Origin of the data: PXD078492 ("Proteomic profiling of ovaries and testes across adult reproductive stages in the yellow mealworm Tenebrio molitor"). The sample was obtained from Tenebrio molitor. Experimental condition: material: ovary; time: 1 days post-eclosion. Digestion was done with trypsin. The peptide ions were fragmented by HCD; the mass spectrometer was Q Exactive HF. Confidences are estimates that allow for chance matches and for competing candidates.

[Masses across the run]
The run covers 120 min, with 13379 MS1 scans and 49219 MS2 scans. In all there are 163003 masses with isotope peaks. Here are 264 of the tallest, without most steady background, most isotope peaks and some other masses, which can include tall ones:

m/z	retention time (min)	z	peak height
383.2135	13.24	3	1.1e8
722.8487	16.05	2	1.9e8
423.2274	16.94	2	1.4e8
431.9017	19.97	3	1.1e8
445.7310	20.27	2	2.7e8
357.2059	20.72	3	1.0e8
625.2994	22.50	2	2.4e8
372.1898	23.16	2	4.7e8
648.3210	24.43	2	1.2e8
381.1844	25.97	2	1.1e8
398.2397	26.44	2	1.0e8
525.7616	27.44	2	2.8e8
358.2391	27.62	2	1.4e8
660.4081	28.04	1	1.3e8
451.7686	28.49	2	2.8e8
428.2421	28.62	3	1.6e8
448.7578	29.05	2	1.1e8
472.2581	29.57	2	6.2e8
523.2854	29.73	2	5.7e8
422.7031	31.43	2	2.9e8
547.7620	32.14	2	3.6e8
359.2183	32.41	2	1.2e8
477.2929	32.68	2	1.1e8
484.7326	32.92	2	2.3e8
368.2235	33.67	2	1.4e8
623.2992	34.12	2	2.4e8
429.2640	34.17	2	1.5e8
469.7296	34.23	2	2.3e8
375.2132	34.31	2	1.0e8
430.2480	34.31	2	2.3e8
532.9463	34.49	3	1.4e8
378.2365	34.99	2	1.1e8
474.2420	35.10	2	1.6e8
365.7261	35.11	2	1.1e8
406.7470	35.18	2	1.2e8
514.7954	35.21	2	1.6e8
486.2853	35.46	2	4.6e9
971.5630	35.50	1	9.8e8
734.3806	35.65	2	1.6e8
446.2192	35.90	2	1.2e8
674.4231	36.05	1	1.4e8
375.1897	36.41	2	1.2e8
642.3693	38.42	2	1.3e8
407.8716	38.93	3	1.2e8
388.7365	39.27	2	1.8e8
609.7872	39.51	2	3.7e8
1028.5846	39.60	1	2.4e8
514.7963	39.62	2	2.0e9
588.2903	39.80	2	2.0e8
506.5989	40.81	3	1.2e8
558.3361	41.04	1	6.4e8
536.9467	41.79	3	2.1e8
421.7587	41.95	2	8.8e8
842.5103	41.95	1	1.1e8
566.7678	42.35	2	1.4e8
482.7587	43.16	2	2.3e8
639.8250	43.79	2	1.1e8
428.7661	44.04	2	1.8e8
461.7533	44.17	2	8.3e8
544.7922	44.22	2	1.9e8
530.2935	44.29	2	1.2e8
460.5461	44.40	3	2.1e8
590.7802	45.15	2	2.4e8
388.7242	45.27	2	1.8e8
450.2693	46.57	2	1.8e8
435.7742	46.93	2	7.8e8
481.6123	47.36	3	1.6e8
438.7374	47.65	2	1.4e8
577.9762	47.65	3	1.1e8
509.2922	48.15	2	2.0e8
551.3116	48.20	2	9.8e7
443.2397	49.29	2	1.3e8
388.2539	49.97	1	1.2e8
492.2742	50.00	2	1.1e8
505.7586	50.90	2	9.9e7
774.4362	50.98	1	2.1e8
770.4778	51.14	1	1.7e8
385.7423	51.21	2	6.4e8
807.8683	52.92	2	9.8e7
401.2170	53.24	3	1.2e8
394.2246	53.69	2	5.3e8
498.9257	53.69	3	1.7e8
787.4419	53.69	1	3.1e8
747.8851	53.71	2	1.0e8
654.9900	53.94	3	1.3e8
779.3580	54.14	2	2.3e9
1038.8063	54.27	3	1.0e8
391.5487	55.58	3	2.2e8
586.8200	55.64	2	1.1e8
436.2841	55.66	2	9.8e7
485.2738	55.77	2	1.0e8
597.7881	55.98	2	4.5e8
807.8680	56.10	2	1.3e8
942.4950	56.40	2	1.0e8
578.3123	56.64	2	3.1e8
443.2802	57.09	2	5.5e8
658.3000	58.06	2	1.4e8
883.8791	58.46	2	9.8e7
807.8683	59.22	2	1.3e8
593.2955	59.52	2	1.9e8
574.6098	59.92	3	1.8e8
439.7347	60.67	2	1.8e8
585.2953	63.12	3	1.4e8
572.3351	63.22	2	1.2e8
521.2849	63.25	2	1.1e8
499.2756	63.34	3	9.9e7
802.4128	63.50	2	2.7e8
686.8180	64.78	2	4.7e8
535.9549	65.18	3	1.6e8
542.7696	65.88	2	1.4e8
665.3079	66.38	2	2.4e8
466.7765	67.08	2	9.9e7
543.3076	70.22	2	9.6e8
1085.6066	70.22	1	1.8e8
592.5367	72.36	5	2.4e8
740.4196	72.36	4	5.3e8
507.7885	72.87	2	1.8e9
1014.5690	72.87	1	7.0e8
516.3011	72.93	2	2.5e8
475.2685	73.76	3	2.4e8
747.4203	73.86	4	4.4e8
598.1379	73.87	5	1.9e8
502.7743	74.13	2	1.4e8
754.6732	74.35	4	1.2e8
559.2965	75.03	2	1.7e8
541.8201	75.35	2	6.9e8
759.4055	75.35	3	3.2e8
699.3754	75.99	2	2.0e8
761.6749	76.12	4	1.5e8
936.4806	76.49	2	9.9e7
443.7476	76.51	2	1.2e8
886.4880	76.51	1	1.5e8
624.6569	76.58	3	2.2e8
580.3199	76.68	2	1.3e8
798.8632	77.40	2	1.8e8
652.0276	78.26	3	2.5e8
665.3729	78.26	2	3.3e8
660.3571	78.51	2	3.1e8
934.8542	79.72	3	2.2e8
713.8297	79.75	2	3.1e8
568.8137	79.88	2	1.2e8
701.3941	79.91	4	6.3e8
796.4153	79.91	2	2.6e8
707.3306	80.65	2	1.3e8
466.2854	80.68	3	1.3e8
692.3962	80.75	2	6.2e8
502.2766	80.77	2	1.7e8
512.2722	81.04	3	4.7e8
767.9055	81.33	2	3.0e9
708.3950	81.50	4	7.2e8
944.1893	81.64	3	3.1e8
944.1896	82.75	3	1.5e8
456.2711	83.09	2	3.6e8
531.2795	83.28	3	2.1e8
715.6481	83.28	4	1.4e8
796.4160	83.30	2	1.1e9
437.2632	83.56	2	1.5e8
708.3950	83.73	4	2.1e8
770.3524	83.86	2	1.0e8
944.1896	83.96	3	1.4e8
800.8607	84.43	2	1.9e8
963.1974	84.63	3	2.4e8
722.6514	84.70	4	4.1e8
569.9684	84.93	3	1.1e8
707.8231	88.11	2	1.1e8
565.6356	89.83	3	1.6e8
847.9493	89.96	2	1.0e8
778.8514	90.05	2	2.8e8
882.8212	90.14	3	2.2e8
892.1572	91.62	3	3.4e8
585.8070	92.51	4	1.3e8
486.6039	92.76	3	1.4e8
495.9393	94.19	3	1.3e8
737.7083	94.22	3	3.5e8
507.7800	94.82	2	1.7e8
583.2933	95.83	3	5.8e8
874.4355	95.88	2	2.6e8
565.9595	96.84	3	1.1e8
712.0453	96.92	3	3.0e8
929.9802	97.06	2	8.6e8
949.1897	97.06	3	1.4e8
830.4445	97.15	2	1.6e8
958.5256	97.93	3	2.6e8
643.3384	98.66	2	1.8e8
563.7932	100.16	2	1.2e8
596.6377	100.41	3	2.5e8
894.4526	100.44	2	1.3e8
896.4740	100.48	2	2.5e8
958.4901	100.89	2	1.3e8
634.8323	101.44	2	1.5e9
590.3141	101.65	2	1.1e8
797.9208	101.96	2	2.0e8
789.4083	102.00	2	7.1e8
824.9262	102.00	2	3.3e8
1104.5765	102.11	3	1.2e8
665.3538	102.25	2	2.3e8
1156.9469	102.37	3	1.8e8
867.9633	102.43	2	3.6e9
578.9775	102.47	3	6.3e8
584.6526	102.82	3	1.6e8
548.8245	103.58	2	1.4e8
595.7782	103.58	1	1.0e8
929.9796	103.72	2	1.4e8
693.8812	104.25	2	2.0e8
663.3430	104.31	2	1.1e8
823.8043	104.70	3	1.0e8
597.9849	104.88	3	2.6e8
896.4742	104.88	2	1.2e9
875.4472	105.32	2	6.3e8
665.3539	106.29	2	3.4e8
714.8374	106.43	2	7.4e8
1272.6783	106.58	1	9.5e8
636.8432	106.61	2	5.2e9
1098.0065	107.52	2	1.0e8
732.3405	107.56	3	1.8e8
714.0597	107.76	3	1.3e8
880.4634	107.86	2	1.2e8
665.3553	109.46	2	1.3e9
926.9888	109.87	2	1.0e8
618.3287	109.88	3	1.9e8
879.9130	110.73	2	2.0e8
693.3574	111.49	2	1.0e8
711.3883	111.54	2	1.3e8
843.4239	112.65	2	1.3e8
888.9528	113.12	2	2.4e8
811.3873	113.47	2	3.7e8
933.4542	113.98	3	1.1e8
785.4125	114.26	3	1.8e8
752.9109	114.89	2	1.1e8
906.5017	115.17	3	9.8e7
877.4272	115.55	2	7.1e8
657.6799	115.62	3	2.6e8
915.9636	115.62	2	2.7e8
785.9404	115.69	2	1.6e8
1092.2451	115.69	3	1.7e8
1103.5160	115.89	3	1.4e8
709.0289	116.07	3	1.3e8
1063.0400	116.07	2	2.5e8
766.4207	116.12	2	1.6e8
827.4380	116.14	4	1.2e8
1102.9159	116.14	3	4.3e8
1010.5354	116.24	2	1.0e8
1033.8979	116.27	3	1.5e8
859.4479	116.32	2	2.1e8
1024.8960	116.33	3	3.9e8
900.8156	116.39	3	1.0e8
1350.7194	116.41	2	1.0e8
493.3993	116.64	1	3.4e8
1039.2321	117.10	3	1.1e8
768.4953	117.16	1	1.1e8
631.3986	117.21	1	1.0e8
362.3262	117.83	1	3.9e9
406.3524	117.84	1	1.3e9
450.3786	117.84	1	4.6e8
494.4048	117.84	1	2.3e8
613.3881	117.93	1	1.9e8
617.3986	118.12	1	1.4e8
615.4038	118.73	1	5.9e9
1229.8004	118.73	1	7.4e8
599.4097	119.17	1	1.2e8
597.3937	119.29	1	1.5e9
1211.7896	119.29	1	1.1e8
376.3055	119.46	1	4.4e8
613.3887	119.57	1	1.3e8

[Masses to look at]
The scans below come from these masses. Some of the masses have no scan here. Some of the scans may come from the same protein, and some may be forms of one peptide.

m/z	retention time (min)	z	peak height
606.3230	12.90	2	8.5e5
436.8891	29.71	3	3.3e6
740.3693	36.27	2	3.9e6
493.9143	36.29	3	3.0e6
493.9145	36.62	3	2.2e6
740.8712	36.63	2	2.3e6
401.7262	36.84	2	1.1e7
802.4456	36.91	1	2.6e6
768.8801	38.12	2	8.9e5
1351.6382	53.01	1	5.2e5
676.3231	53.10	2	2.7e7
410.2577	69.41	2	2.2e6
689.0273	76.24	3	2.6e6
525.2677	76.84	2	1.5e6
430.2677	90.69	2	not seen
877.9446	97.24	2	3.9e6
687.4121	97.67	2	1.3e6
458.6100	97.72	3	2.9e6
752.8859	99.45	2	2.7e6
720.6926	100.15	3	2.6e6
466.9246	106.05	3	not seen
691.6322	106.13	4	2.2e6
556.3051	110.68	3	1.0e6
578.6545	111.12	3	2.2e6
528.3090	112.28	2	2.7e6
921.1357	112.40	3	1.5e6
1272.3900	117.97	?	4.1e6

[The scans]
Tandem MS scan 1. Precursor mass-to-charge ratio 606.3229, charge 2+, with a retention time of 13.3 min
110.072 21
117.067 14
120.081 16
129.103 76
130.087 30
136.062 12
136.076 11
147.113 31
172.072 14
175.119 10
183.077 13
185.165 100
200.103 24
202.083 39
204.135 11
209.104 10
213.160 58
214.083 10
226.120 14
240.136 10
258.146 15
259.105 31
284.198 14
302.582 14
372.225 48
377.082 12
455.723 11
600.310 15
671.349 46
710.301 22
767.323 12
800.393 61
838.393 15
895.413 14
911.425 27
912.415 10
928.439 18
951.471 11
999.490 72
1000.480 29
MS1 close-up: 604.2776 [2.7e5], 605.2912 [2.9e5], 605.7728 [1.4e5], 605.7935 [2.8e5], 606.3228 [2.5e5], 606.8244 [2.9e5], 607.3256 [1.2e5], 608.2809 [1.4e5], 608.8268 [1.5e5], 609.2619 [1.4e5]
Annotated peaks:
y1 147.113
y3 372.225
y5 600.310
y6 671.349
y7 800.393
y9 999.490
b2 213.160
b3 284.198
y1-H2O 129.103
y1-NH3 130.087
y2-NH3 258.146
y8-NH3 911.425
y8-H2O²⁺ 455.723
a2 185.165
internal-AQ 200.103
internal-PQ 226.120
Best match: VLAQEANNPQK
P(correct): 0.99
From: General transcription factor IIE subunit 1 (GEV33_010500, A0A8J6HDN9)

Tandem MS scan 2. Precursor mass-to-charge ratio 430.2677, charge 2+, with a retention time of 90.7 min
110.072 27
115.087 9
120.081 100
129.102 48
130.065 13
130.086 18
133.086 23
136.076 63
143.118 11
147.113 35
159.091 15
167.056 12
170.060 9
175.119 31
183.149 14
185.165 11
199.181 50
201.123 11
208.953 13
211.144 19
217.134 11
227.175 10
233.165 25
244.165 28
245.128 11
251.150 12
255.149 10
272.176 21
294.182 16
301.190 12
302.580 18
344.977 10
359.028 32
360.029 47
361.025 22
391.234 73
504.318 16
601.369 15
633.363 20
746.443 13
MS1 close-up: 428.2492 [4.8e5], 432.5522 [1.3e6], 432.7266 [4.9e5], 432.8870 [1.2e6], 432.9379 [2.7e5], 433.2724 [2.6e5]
Annotated peaks:
y1 147.113
y2 294.182
y3 391.234
y4 504.318
y5 633.363
y6 746.443
b2 227.175
y1-H2O 129.102
y1-NH3 130.086
a2 199.181
imm F 120.081
Best match: LLELPFK
P(correct): 0.98
From: Serpin domain-containing protein (GEV33_001111, A0A8J6HMX5)

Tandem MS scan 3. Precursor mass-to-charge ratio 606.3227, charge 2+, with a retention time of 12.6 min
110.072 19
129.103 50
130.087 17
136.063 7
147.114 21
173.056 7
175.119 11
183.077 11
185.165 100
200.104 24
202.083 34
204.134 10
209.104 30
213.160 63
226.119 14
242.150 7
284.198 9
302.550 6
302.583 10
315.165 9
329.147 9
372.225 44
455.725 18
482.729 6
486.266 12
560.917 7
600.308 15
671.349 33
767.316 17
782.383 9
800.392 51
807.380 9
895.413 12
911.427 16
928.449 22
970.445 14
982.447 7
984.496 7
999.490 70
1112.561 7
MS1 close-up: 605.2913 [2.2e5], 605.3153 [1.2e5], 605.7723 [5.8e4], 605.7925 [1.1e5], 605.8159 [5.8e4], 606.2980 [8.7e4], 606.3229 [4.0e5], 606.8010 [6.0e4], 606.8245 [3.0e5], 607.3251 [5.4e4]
The same precursor as scan 1. The peaks in common include scan 1's b2, b3, y1, y3, y5, y6, y7 and y9.
Annotated peaks:
y1 147.114
y3 372.225
y4 486.266
y5 600.308
y6 671.349
y7 800.392
y8 928.449
y9 999.490
y10 1112.561
b2 213.160
b3 284.198
y1-H2O 129.103
y1-NH3 130.087
y7-H2O 782.383
y8-NH3 911.427
y8-H2O²⁺ 455.725
a2 185.165
internal-AQ 200.104
internal-PQ 226.119
internal-AQE 329.147
Best match: VLAQEANNPQK
P(correct): 0.99
From: General transcription factor IIE subunit 1 (GEV33_010500, A0A8J6HDN9)

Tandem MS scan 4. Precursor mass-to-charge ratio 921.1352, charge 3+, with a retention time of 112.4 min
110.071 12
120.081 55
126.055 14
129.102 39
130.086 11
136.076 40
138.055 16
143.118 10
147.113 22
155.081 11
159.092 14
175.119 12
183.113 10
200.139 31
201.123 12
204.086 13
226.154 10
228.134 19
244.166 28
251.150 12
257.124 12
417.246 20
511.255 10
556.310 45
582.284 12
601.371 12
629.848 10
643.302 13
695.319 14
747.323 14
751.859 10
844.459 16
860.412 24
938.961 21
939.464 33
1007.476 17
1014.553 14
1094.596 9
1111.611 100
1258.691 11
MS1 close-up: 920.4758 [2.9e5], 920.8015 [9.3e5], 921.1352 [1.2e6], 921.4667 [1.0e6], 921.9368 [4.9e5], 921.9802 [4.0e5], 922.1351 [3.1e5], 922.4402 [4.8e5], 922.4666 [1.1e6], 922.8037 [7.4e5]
Annotated peaks:
y1 147.113
y4 417.246
y6 601.371
y8 844.459
y10 1014.553
y11 1111.611
y11²⁺ 556.310
y12 1258.691
y12²⁺ 629.848
b3 257.124
b7 643.302
b13²⁺ 695.319
b14²⁺ 751.859
y1-H2O 129.102
y1-NH3 130.086
y11-NH3 1094.596
b6-NH3 511.255
b19-NH3²⁺ 1007.476
internal-PG 155.081
internal-SL-H2O 183.113
internal-NL-CO 200.139
internal-SL 201.123
internal-PK 226.154
internal-NL 228.134
internal-PGLNEA 582.284
imm F 120.081
imm Y 136.076
Best match: AGQSLADPKDYENLFPGLNEAIAAQK with an M+1 precursor
P(correct): 0.90
From: General transcription factor IIE subunit 1 (GEV33_010500, A0A8J6HDN9)

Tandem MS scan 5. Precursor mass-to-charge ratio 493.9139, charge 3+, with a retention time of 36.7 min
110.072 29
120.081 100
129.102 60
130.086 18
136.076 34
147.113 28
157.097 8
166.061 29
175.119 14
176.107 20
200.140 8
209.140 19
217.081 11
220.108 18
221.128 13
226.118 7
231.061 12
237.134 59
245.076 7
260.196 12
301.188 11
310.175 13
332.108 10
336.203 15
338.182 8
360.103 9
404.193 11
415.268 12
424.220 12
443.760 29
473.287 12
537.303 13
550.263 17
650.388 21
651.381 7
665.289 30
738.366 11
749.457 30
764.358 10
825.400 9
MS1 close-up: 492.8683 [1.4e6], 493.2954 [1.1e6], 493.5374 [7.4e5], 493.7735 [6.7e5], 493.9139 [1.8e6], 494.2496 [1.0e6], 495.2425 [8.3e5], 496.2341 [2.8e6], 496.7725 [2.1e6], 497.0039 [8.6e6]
Annotated peaks:
y1 147.113
y2 260.196
y6 738.366
y7 825.400
b2 200.140
b3 301.188
y1-H2O 129.102
y1-NH3 130.086
y7-H2O²⁺ 404.193
internal-SED 332.108
imm F 120.081
Best match: KATPQESSEDFLK
P(correct): 0.99
From: Uncharacterized protein (GEV33_000299, A0A8J6HYD4)
Likely also present: VHVILNYK (2+), giving b2 237.134, y2 310.175, b3 336.203, y3 424.220, y4 537.303, y5 650.388, y6 749.457

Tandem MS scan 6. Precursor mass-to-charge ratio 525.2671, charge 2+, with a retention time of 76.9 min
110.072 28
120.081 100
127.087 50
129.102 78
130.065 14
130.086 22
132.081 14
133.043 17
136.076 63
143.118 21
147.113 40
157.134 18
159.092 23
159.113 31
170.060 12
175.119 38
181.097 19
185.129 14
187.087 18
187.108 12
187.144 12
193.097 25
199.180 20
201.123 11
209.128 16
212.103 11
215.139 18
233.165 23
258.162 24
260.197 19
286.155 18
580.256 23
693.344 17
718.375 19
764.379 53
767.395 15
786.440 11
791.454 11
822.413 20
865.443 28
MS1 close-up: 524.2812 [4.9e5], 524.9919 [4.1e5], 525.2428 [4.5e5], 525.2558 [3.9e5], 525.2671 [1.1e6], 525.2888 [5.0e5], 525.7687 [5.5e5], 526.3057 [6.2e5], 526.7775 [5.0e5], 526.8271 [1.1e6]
Annotated peaks:
y1 147.113
y2 260.197
y4 580.256
y5 693.344
y6 764.379
b2 286.155
y1-H2O 129.102
y1-NH3 130.086
a2 258.162
imm C(cam) 133.043
imm W 159.092
Best match: VWAIC(+57.02)C(+57.02)LK
P(correct): 0.99
From: General transcription factor IIE subunit 1 (GEV33_010500, A0A8J6HDN9)

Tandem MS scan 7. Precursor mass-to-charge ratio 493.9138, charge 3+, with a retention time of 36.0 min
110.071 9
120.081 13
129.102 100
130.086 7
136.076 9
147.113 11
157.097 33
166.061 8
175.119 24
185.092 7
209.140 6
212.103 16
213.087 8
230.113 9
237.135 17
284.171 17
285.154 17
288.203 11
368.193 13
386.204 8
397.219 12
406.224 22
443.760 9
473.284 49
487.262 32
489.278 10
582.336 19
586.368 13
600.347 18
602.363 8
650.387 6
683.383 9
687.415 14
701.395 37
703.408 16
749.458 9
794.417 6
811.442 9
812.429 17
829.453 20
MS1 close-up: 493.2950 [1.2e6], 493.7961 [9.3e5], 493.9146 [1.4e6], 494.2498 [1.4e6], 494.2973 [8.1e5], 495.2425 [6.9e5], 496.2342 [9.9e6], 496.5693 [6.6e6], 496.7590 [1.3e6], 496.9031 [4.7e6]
Annotated peaks: nothing assigned
Best match: none found

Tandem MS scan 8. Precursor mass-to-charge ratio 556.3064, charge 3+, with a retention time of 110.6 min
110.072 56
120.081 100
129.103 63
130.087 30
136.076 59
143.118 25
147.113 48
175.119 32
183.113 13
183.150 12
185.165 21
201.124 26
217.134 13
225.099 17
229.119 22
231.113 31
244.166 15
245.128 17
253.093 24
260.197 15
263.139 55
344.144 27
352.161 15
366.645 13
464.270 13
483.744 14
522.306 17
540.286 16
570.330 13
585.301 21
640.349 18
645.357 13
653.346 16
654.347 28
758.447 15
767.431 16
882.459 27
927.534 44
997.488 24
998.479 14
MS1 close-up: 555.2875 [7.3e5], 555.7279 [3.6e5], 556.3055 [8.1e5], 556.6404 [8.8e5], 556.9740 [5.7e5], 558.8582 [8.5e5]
Annotated peaks:
y1 147.113
y2 260.197
y4 570.330
y7 927.534
y7²⁺ 464.270
y1-H2O 129.103
y1-NH3 130.087
b5-H2O 585.301
b8-H2O²⁺ 483.744
b9-H2O²⁺ 540.286
internal-PF-CO 217.134
internal-DH-CO 225.099
internal-PF 245.128
internal-DH 253.093
internal-VDH 352.161
imm H 110.072
imm F 120.081
imm Y 136.076
Best match: QFIVDHPFIFYIK
P(correct): 0.90
From: Serpin domain-containing protein (GEV33_001111, A0A8J6HMX5)

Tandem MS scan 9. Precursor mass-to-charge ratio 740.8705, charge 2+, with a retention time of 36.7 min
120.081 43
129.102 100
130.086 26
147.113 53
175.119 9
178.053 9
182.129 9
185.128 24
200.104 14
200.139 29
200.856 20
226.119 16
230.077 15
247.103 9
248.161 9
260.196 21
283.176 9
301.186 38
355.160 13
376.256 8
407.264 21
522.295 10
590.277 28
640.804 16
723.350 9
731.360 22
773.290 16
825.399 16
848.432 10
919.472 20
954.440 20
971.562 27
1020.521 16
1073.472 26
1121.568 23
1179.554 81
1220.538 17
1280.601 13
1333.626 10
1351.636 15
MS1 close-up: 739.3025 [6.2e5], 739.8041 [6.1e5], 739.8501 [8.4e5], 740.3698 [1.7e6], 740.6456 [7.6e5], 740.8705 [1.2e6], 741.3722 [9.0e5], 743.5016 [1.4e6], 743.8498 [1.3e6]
Annotated peaks:
y1 147.113
y2 260.196
y3 407.264
y4 522.295
y7 825.399
y8 954.440
y10 1179.554
y10²⁺ 590.277
y11 1280.601
y11²⁺ 640.804
y12 1351.636
b2 200.139
b3 301.186
b10 1073.472
b11 1220.538
b12 1333.626
y1-H2O 129.102
y1-NH3 130.086
b2-H2O 182.129
b3-H2O 283.176
prec-H2O²⁺ 731.360
internal-PQ 226.119
internal-PQE 355.160
imm F 120.081
Best match: KATPQESSEDFLK with an M+1 precursor
P(correct): 0.99
From: Uncharacterized protein (GEV33_000299, A0A8J6HYD4)

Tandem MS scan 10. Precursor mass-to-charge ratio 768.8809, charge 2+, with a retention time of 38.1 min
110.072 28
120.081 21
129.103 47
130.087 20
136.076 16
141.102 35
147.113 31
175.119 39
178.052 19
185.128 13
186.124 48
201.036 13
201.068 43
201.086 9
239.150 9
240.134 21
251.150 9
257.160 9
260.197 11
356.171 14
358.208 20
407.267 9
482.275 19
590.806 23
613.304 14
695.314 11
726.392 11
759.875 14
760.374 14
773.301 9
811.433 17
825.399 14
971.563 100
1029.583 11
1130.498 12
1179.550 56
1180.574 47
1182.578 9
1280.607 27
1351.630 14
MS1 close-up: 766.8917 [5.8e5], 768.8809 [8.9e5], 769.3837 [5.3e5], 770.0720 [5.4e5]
Against scan 5, this peptide measures about 57.03 Da heavier. Recurring here: scan 5's y1, y2 and y7. Moved by the same mass: that scan's b2 to 257.160, b3 to 358.208.
Annotated peaks:
y1 147.113
y2 260.197
y3 407.267
y7 825.399
y10 1179.550
y11 1280.607
y12 1351.630
b1 186.124
b2 257.160
b3 358.208
b10 1130.498
y1-H2O 129.103
y1-NH3 130.087
b2-H2O 239.150
b2-NH3 240.134
prec-H2O²⁺ 759.875
prec-NH3²⁺ 760.374
imm F 120.081
Best match: (+57.02)-KATPQESSEDFLK
P(correct): 0.80
Other contenders: K(+57.02)ATPQESSEDFLK (confidence 0.10)
The peaks do not settle the modification site.
From: Uncharacterized protein (GEV33_000299, A0A8J6HYD4)

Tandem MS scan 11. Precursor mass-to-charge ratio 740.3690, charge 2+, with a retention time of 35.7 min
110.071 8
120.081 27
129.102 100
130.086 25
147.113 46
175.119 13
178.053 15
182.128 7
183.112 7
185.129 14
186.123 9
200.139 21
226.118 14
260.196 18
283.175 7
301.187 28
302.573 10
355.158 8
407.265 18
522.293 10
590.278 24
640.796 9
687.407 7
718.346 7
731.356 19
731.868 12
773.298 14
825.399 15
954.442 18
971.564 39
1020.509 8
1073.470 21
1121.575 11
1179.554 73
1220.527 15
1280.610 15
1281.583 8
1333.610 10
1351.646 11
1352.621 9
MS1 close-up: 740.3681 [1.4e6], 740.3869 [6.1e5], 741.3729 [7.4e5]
Same neutral mass as scan 5, in a different charge state. Recurring here: that scan's b2, b3, y1, y2 and y7.
Annotated peaks:
y1 147.113
y2 260.196
y3 407.265
y4 522.293
y7 825.399
y8 954.442
y10 1179.554
y10²⁺ 590.278
y11 1280.610
y11²⁺ 640.796
y12 1351.646
b2 200.139
b3 301.187
b10 1073.470
b11 1220.527
b12 1333.610
y1-H2O 129.102
y1-NH3 130.086
b2-H2O 182.128
b2-NH3 183.112
b3-H2O 283.175
prec-H2O²⁺ 731.356
internal-PQ 226.118
internal-PQE 355.158
imm F 120.081
Best match: KATPQESSEDFLK
P(correct): 0.99
From: Uncharacterized protein (GEV33_000299, A0A8J6HYD4)

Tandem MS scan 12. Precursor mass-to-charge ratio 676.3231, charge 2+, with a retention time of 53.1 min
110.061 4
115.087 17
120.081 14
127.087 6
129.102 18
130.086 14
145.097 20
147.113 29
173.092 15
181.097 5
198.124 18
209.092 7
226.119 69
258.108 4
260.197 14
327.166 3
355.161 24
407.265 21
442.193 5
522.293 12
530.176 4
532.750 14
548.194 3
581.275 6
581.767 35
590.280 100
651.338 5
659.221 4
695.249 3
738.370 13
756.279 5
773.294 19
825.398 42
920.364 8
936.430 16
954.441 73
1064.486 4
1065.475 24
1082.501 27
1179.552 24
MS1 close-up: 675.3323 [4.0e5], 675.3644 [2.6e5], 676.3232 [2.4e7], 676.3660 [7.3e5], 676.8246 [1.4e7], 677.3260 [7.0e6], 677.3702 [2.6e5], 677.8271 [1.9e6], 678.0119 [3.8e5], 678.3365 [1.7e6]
Compared with scan 5, the neutral mass is about 128.09 Da lighter. Recurring here: scan 5's y1, y2, y6 and y7.
Annotated peaks:
y1 147.113
y2 260.197
y3 407.265
y4 522.293
y5 651.338
y6 738.370
y7 825.398
y8 954.441
y9 1082.501
y10 1179.552
y10²⁺ 590.280
b2 173.092
y1-H2O 129.102
y1-NH3 130.086
y8-H2O 936.430
y9-H2O 1064.486
y9-NH3 1065.475
y9-H2O²⁺ 532.750
y10-H2O²⁺ 581.275
y10-NH3²⁺ 581.767
a2 145.097
internal-PQ-CO 198.124
internal-PQ 226.119
internal-QE 258.108
internal-TPQ 327.166
internal-PQE 355.161
internal-PQES 442.193
imm F 120.081
Best match: ATPQESSEDFLK
P(correct): 0.99
From: Uncharacterized protein (GEV33_000299, A0A8J6HYD4)

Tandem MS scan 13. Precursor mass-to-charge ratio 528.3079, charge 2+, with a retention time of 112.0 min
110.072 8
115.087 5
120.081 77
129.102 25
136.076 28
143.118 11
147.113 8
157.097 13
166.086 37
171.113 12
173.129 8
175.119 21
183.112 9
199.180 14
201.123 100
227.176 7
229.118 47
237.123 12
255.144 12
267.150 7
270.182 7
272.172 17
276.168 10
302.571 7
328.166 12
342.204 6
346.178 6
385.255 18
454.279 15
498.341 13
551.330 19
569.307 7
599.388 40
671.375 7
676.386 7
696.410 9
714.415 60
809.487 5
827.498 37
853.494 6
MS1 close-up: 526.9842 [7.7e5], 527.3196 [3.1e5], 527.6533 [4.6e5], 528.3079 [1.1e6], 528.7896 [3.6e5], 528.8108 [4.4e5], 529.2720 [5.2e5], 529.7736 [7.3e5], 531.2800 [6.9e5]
Annotated peaks:
y1 175.119
y2 272.172
y3 385.255
y4 498.341
y5 599.388
y6 714.415
y7 827.498
b2 229.118
b3 342.204
y2-NH3 255.144
y6-H2O 696.410
y7-H2O 809.487
a2 201.123
internal-LL-CO 199.180
internal-LL 227.176
Best match: DLLDTILPR
P(correct): 0.99
From: 5'-nucleotidase domain-containing protein 1 (GEV33_004310, A0A8J6LEK3)

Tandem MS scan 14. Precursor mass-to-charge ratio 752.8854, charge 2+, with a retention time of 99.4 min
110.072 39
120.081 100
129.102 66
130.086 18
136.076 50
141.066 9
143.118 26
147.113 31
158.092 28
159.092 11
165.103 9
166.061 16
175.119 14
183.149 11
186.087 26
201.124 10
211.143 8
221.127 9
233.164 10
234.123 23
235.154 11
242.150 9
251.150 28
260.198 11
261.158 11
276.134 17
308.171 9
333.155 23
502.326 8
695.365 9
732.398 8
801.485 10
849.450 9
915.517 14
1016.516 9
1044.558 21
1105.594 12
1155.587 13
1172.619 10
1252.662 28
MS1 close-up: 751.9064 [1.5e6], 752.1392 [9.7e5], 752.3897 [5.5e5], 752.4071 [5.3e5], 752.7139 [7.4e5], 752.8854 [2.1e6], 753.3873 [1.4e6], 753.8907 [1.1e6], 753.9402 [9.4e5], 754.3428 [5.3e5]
Annotated peaks:
y1 147.113
y2 260.198
y4 502.326
y8 915.517
y9 1044.558
y10 1172.619
b2 186.087
b3 333.155
y1-H2O 129.102
y1-NH3 130.086
y10-NH3 1155.587
a2 158.092
internal-FQ 276.134
imm F 120.081
Best match: NAFQENGLEEILK
P(correct): 0.99
From: W2 domain-containing protein (GEV33_010477, A0A8J6HD66)

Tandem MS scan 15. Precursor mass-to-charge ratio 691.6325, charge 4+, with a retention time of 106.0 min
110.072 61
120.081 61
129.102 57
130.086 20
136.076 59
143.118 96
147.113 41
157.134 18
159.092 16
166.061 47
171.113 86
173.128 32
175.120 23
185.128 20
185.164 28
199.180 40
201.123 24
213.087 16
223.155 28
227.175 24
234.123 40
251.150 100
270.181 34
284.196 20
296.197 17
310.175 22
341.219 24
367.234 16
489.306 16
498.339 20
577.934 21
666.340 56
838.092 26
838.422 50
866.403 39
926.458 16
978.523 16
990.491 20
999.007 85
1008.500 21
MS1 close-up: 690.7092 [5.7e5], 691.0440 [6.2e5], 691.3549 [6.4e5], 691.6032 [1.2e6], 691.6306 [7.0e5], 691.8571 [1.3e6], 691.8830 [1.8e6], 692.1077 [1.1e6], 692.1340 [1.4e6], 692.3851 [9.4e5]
Annotated peaks:
y1 147.113
y4 489.306
y8 978.523
y17²⁺ 999.007
y17³⁺ 666.340
b2 171.113
b3 270.181
b4 341.219
y1-H2O 129.102
y1-NH3 130.086
y17-NH3²⁺ 990.491
a2 143.118
internal-AL-CO 157.134
internal-LS-CO 173.128
internal-AL 185.128
internal-LL-CO 199.180
internal-LS 201.123
internal-PD 213.087
internal-HL-CO 223.155
internal-LL 227.175
internal-HL 251.150
internal-VAL 284.196
imm H 110.072
imm F 120.081
Best match: AVVALLSIPDADKNQHLNEFVTQIK
P(correct): 0.90
From: 5'-nucleotidase domain-containing protein 1 (GEV33_004310, A0A8J6LEK3)

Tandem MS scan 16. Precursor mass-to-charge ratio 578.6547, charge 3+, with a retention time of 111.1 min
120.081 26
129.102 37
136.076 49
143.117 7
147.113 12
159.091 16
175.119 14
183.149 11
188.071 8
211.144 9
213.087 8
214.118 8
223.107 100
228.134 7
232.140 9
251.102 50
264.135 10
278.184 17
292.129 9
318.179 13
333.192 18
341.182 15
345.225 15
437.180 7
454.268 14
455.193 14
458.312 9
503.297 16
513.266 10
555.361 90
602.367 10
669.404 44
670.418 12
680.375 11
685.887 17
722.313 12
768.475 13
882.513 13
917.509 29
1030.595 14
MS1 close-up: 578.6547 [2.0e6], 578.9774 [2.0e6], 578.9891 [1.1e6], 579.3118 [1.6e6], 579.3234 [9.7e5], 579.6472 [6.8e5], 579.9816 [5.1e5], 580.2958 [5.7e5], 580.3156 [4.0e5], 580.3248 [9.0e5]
Annotated peaks:
y1 147.113
y2 333.192
y4 503.297
y5 602.367
y8 917.509
y9 1030.595
y12²⁺ 685.887
b2 251.102
y1-H2O 129.102
a2 223.107
internal-LP-CO 183.149
internal-LP 211.144
internal-PD 213.087
internal-PDK 341.182
internal-LPDK 454.268
imm Y 136.076
imm W 159.091
Best match: SYLPDKISEVVGLWK
P(correct): 0.99
From: General transcription factor IIE subunit 1 (GEV33_010500, A0A8J6HDN9)
Likely also present: QYYPTSLNVNPLLGR (3+), giving y1 175.119, y2 232.140, b2 292.129, y3 345.225, b3 455.193, y4 458.312, y5 555.361, y6 669.404, y7 768.475, y8 882.513

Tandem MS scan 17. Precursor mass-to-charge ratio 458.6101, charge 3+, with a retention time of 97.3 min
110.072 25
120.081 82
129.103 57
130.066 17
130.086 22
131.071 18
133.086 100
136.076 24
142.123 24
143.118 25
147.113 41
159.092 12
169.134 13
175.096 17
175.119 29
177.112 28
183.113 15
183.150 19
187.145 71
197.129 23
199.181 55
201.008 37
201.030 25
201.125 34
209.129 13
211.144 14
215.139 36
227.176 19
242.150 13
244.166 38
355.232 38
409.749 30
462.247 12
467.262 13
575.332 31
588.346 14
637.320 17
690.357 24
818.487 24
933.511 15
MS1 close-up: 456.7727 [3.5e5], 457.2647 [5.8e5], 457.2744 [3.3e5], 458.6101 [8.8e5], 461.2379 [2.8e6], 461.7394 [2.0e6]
Annotated peaks:
y1 147.113
y2 244.166
y7 818.487
y7²⁺ 409.749
y8 933.511
y8²⁺ 467.262
b2 215.139
y1-H2O 129.103
y1-NH3 130.086
b2-H2O 197.129
a2 187.145
internal-PNHL 462.247
internal-PNHLL 575.332
imm H 110.072
Best match: LTLIDPNHLLPK
P(correct): 0.90
From: 5'-nucleotidase domain-containing protein 1 (GEV33_004310, A0A8J6LEK3)

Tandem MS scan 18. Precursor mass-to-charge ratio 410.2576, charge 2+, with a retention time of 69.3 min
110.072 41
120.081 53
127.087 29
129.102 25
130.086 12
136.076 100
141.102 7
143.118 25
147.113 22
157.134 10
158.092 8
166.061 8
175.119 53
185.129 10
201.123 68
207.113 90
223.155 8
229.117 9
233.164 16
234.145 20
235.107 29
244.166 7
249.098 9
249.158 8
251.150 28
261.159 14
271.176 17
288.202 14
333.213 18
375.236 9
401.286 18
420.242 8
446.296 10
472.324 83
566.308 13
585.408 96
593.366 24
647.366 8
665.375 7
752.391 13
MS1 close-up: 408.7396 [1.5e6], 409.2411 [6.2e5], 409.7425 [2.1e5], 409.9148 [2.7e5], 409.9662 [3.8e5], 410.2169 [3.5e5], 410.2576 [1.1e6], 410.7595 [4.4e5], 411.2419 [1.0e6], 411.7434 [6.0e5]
Annotated peaks:
y1 175.119
y2 288.202
y3 401.286
y4 472.324
y5 585.408
b2 235.107
y1-NH3 158.092
y2-NH3 271.176
a2 207.113
internal-IA-CO 157.134
internal-IA 185.129
imm Y 136.076
Best match: AYIALLR
P(correct): 0.99
From: 5'-nucleotidase domain-containing protein 1 (GEV33_004310, A0A8J6LEK3)

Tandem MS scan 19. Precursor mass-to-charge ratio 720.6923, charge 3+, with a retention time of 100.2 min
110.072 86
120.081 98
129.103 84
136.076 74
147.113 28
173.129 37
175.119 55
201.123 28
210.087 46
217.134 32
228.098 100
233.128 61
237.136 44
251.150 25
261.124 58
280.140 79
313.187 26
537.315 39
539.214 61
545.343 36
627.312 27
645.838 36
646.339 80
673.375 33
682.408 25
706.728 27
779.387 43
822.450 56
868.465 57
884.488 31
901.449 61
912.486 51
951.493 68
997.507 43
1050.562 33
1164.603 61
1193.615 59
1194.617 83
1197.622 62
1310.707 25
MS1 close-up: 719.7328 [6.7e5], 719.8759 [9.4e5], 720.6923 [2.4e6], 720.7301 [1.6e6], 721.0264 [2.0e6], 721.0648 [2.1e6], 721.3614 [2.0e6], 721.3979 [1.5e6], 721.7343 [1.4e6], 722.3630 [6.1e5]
Annotated peaks:
y1 175.119
y4 537.315
y7 822.450
y8 951.493
y9 1050.562
y10 1164.603
y15²⁺ 901.449
y3-NH3²⁺ 217.134
b3-H2O 228.098
internal-VNV 313.187
internal-PYYD 539.214
imm F 120.081
imm Y 136.076
Best match: ASSLPYYDVNVEGLDSFKR
P(correct): 0.90
From: Glutathione S-transferase epsilon (GSTe10, A0A077D007)

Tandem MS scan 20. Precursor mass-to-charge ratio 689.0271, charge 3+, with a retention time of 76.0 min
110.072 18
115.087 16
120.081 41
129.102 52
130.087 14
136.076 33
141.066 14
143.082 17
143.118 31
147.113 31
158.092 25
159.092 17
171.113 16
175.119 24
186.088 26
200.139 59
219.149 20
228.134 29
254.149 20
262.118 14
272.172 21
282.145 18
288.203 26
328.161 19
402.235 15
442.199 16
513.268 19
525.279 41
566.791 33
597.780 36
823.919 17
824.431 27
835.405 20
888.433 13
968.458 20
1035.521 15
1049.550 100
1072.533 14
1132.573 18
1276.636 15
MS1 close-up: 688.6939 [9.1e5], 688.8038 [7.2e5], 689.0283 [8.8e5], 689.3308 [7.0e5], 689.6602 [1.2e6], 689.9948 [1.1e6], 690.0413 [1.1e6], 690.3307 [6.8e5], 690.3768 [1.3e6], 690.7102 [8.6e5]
Annotated peaks:
y1 175.119
y2 272.172
y7 824.431
y9 1049.550
y9²⁺ 525.279
b2 143.082
b4 328.161
y1-NH3 158.092
b17-NH3²⁺ 888.433
a2 115.087
imm H 110.072
imm F 120.081
Best match: AAQGIEAFNLPQTSHQVPR with an M+1 precursor
P(correct): 0.90
From: General transcription factor IIE subunit 1 (GEV33_010500, A0A8J6HDN9)

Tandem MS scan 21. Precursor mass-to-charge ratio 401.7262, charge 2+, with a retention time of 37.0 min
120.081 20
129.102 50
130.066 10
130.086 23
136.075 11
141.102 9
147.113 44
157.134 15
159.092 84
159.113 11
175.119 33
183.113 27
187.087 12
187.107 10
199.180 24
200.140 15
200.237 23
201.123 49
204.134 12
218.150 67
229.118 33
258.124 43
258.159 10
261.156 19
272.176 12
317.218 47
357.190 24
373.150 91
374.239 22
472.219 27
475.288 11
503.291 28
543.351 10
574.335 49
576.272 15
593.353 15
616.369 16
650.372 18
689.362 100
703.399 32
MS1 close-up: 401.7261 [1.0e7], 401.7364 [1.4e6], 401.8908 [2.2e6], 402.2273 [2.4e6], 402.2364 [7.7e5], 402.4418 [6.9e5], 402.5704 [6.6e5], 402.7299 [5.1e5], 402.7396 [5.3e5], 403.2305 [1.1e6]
Annotated peaks:
y1 147.113
y2 218.150
y3 317.218
y5 574.335
y6 689.362
b2 229.118
y1-H2O 129.102
y1-NH3 130.086
y2-H2O 200.140
a2 201.123
internal-AW 258.124
internal-AWV 357.190
internal-DAW 373.150
internal-DAWV 472.219
imm W 159.092
Best match: IDAWVAK
P(correct): 0.99
From: Uncharacterized protein (GEV33_000299, A0A8J6HYD4)

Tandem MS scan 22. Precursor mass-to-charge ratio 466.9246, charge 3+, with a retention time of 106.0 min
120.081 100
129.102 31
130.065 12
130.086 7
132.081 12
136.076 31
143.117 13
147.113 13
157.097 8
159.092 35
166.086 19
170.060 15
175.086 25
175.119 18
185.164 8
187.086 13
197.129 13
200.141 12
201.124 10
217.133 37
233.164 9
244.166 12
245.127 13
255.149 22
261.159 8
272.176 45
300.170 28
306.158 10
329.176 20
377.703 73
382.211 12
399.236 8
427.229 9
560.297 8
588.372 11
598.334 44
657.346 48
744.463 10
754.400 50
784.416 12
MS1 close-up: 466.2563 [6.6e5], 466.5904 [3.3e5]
Annotated peaks:
y1 175.119
y4 560.297
y5 657.346
y5²⁺ 329.176
y6 754.400
y6²⁺ 377.703
b2 300.170
b3 399.236
a2 272.176
internal-VP 197.129
internal-PF-CO 217.133
internal-PF 245.127
imm F 120.081
imm W 159.092
Best match: WLVPFPPFHTR with an M+2 precursor
P(correct): 0.99
From: Serpin domain-containing protein (GEV33_001111, A0A8J6HMX5)

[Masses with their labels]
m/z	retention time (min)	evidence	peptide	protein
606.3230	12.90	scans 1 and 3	VLAQEANNPQK	General transcription factor IIE subunit 1 (A0A8J6HDN9)
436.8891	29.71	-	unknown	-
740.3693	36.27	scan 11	KATPQESSEDFLK	Uncharacterized protein (A0A8J6HYD4)
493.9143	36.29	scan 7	unknown	-
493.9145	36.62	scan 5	KATPQESSEDFLK	Uncharacterized protein (A0A8J6HYD4)
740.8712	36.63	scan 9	KATPQESSEDFLK with an M+1 precursor	Uncharacterized protein (A0A8J6HYD4)
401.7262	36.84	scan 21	IDAWVAK	Uncharacterized protein (A0A8J6HYD4)
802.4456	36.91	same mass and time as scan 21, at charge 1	IDAWVAK	Uncharacterized protein (A0A8J6HYD4)
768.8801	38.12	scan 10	(+57.02)-KATPQESSEDFLK (site uncertain)	Uncharacterized protein (A0A8J6HYD4)
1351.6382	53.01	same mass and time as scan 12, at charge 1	ATPQESSEDFLK	Uncharacterized protein (A0A8J6HYD4)
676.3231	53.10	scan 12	ATPQESSEDFLK	Uncharacterized protein (A0A8J6HYD4)
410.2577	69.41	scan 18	AYIALLR	5'-nucleotidase domain-containing protein 1 (A0A8J6LEK3)
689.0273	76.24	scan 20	AAQGIEAFNLPQTSHQVPR with an M+1 precursor	General transcription factor IIE subunit 1 (A0A8J6HDN9)
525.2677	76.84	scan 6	VWAIC(+57.02)C(+57.02)LK	General transcription factor IIE subunit 1 (A0A8J6HDN9)
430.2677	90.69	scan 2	LLELPFK	Serpin domain-containing protein (A0A8J6HMX5)
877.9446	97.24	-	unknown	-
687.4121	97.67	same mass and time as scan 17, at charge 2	LTLIDPNHLLPK	5'-nucleotidase domain-containing protein 1 (A0A8J6LEK3)
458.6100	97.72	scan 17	LTLIDPNHLLPK	5'-nucleotidase domain-containing protein 1 (A0A8J6LEK3)
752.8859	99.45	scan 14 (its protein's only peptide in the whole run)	NAFQENGLEEILK	W2 domain-containing protein (A0A8J6HD66) (rests on one peptide)
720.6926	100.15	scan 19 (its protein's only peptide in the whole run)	ASSLPYYDVNVEGLDSFKR	GSTe10 (rests on one peptide)
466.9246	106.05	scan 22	WLVPFPPFHTR with an M+2 precursor	Serpin domain-containing protein (A0A8J6HMX5)
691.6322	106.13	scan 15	AVVALLSIPDADKNQHLNEFVTQIK	5'-nucleotidase domain-containing protein 1 (A0A8J6LEK3)
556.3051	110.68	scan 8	QFIVDHPFIFYIK	Serpin domain-containing protein (A0A8J6HMX5)
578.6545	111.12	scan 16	SYLPDKISEVVGLWK	General transcription factor IIE subunit 1 (A0A8J6HDN9)
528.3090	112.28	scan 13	DLLDTILPR	5'-nucleotidase domain-containing protein 1 (A0A8J6LEK3)
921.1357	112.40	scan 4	AGQSLADPKDYENLFPGLNEAIAAQK with an M+1 precursor	General transcription factor IIE subunit 1 (A0A8J6HDN9)
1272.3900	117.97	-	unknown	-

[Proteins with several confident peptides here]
- Scans 1, 3, 4, 6, 16 and 20: 5 peptides of General transcription factor IIE subunit 1 (GEV33_010500, A0A8J6HDN9). These scans cover residues 196-203, 582-592, 683-697, 707-732 and 764-782 of its 1423 residues.
- Scans 2, 8 and 22: 3 peptides of Serpin domain-containing protein (GEV33_001111, A0A8J6HMX5). These scans cover residues 188-198, 234-240 and 362-374 of its 389 residues.
- Scans 5, 9, 10, 11, 12 and 21: 3 peptides of Uncharacterized protein (GEV33_000299, A0A8J6HYD4). These scans cover residues 96-102 and 107-119 of its 126 residues.
- Scans 13, 15, 17 and 18: 4 peptides of 5'-nucleotidase domain-containing protein 1 (GEV33_004310, A0A8J6LEK3). These scans cover residues 427-433, 996-1007, 1081-1089 and 1217-1241 of its 2022 residues.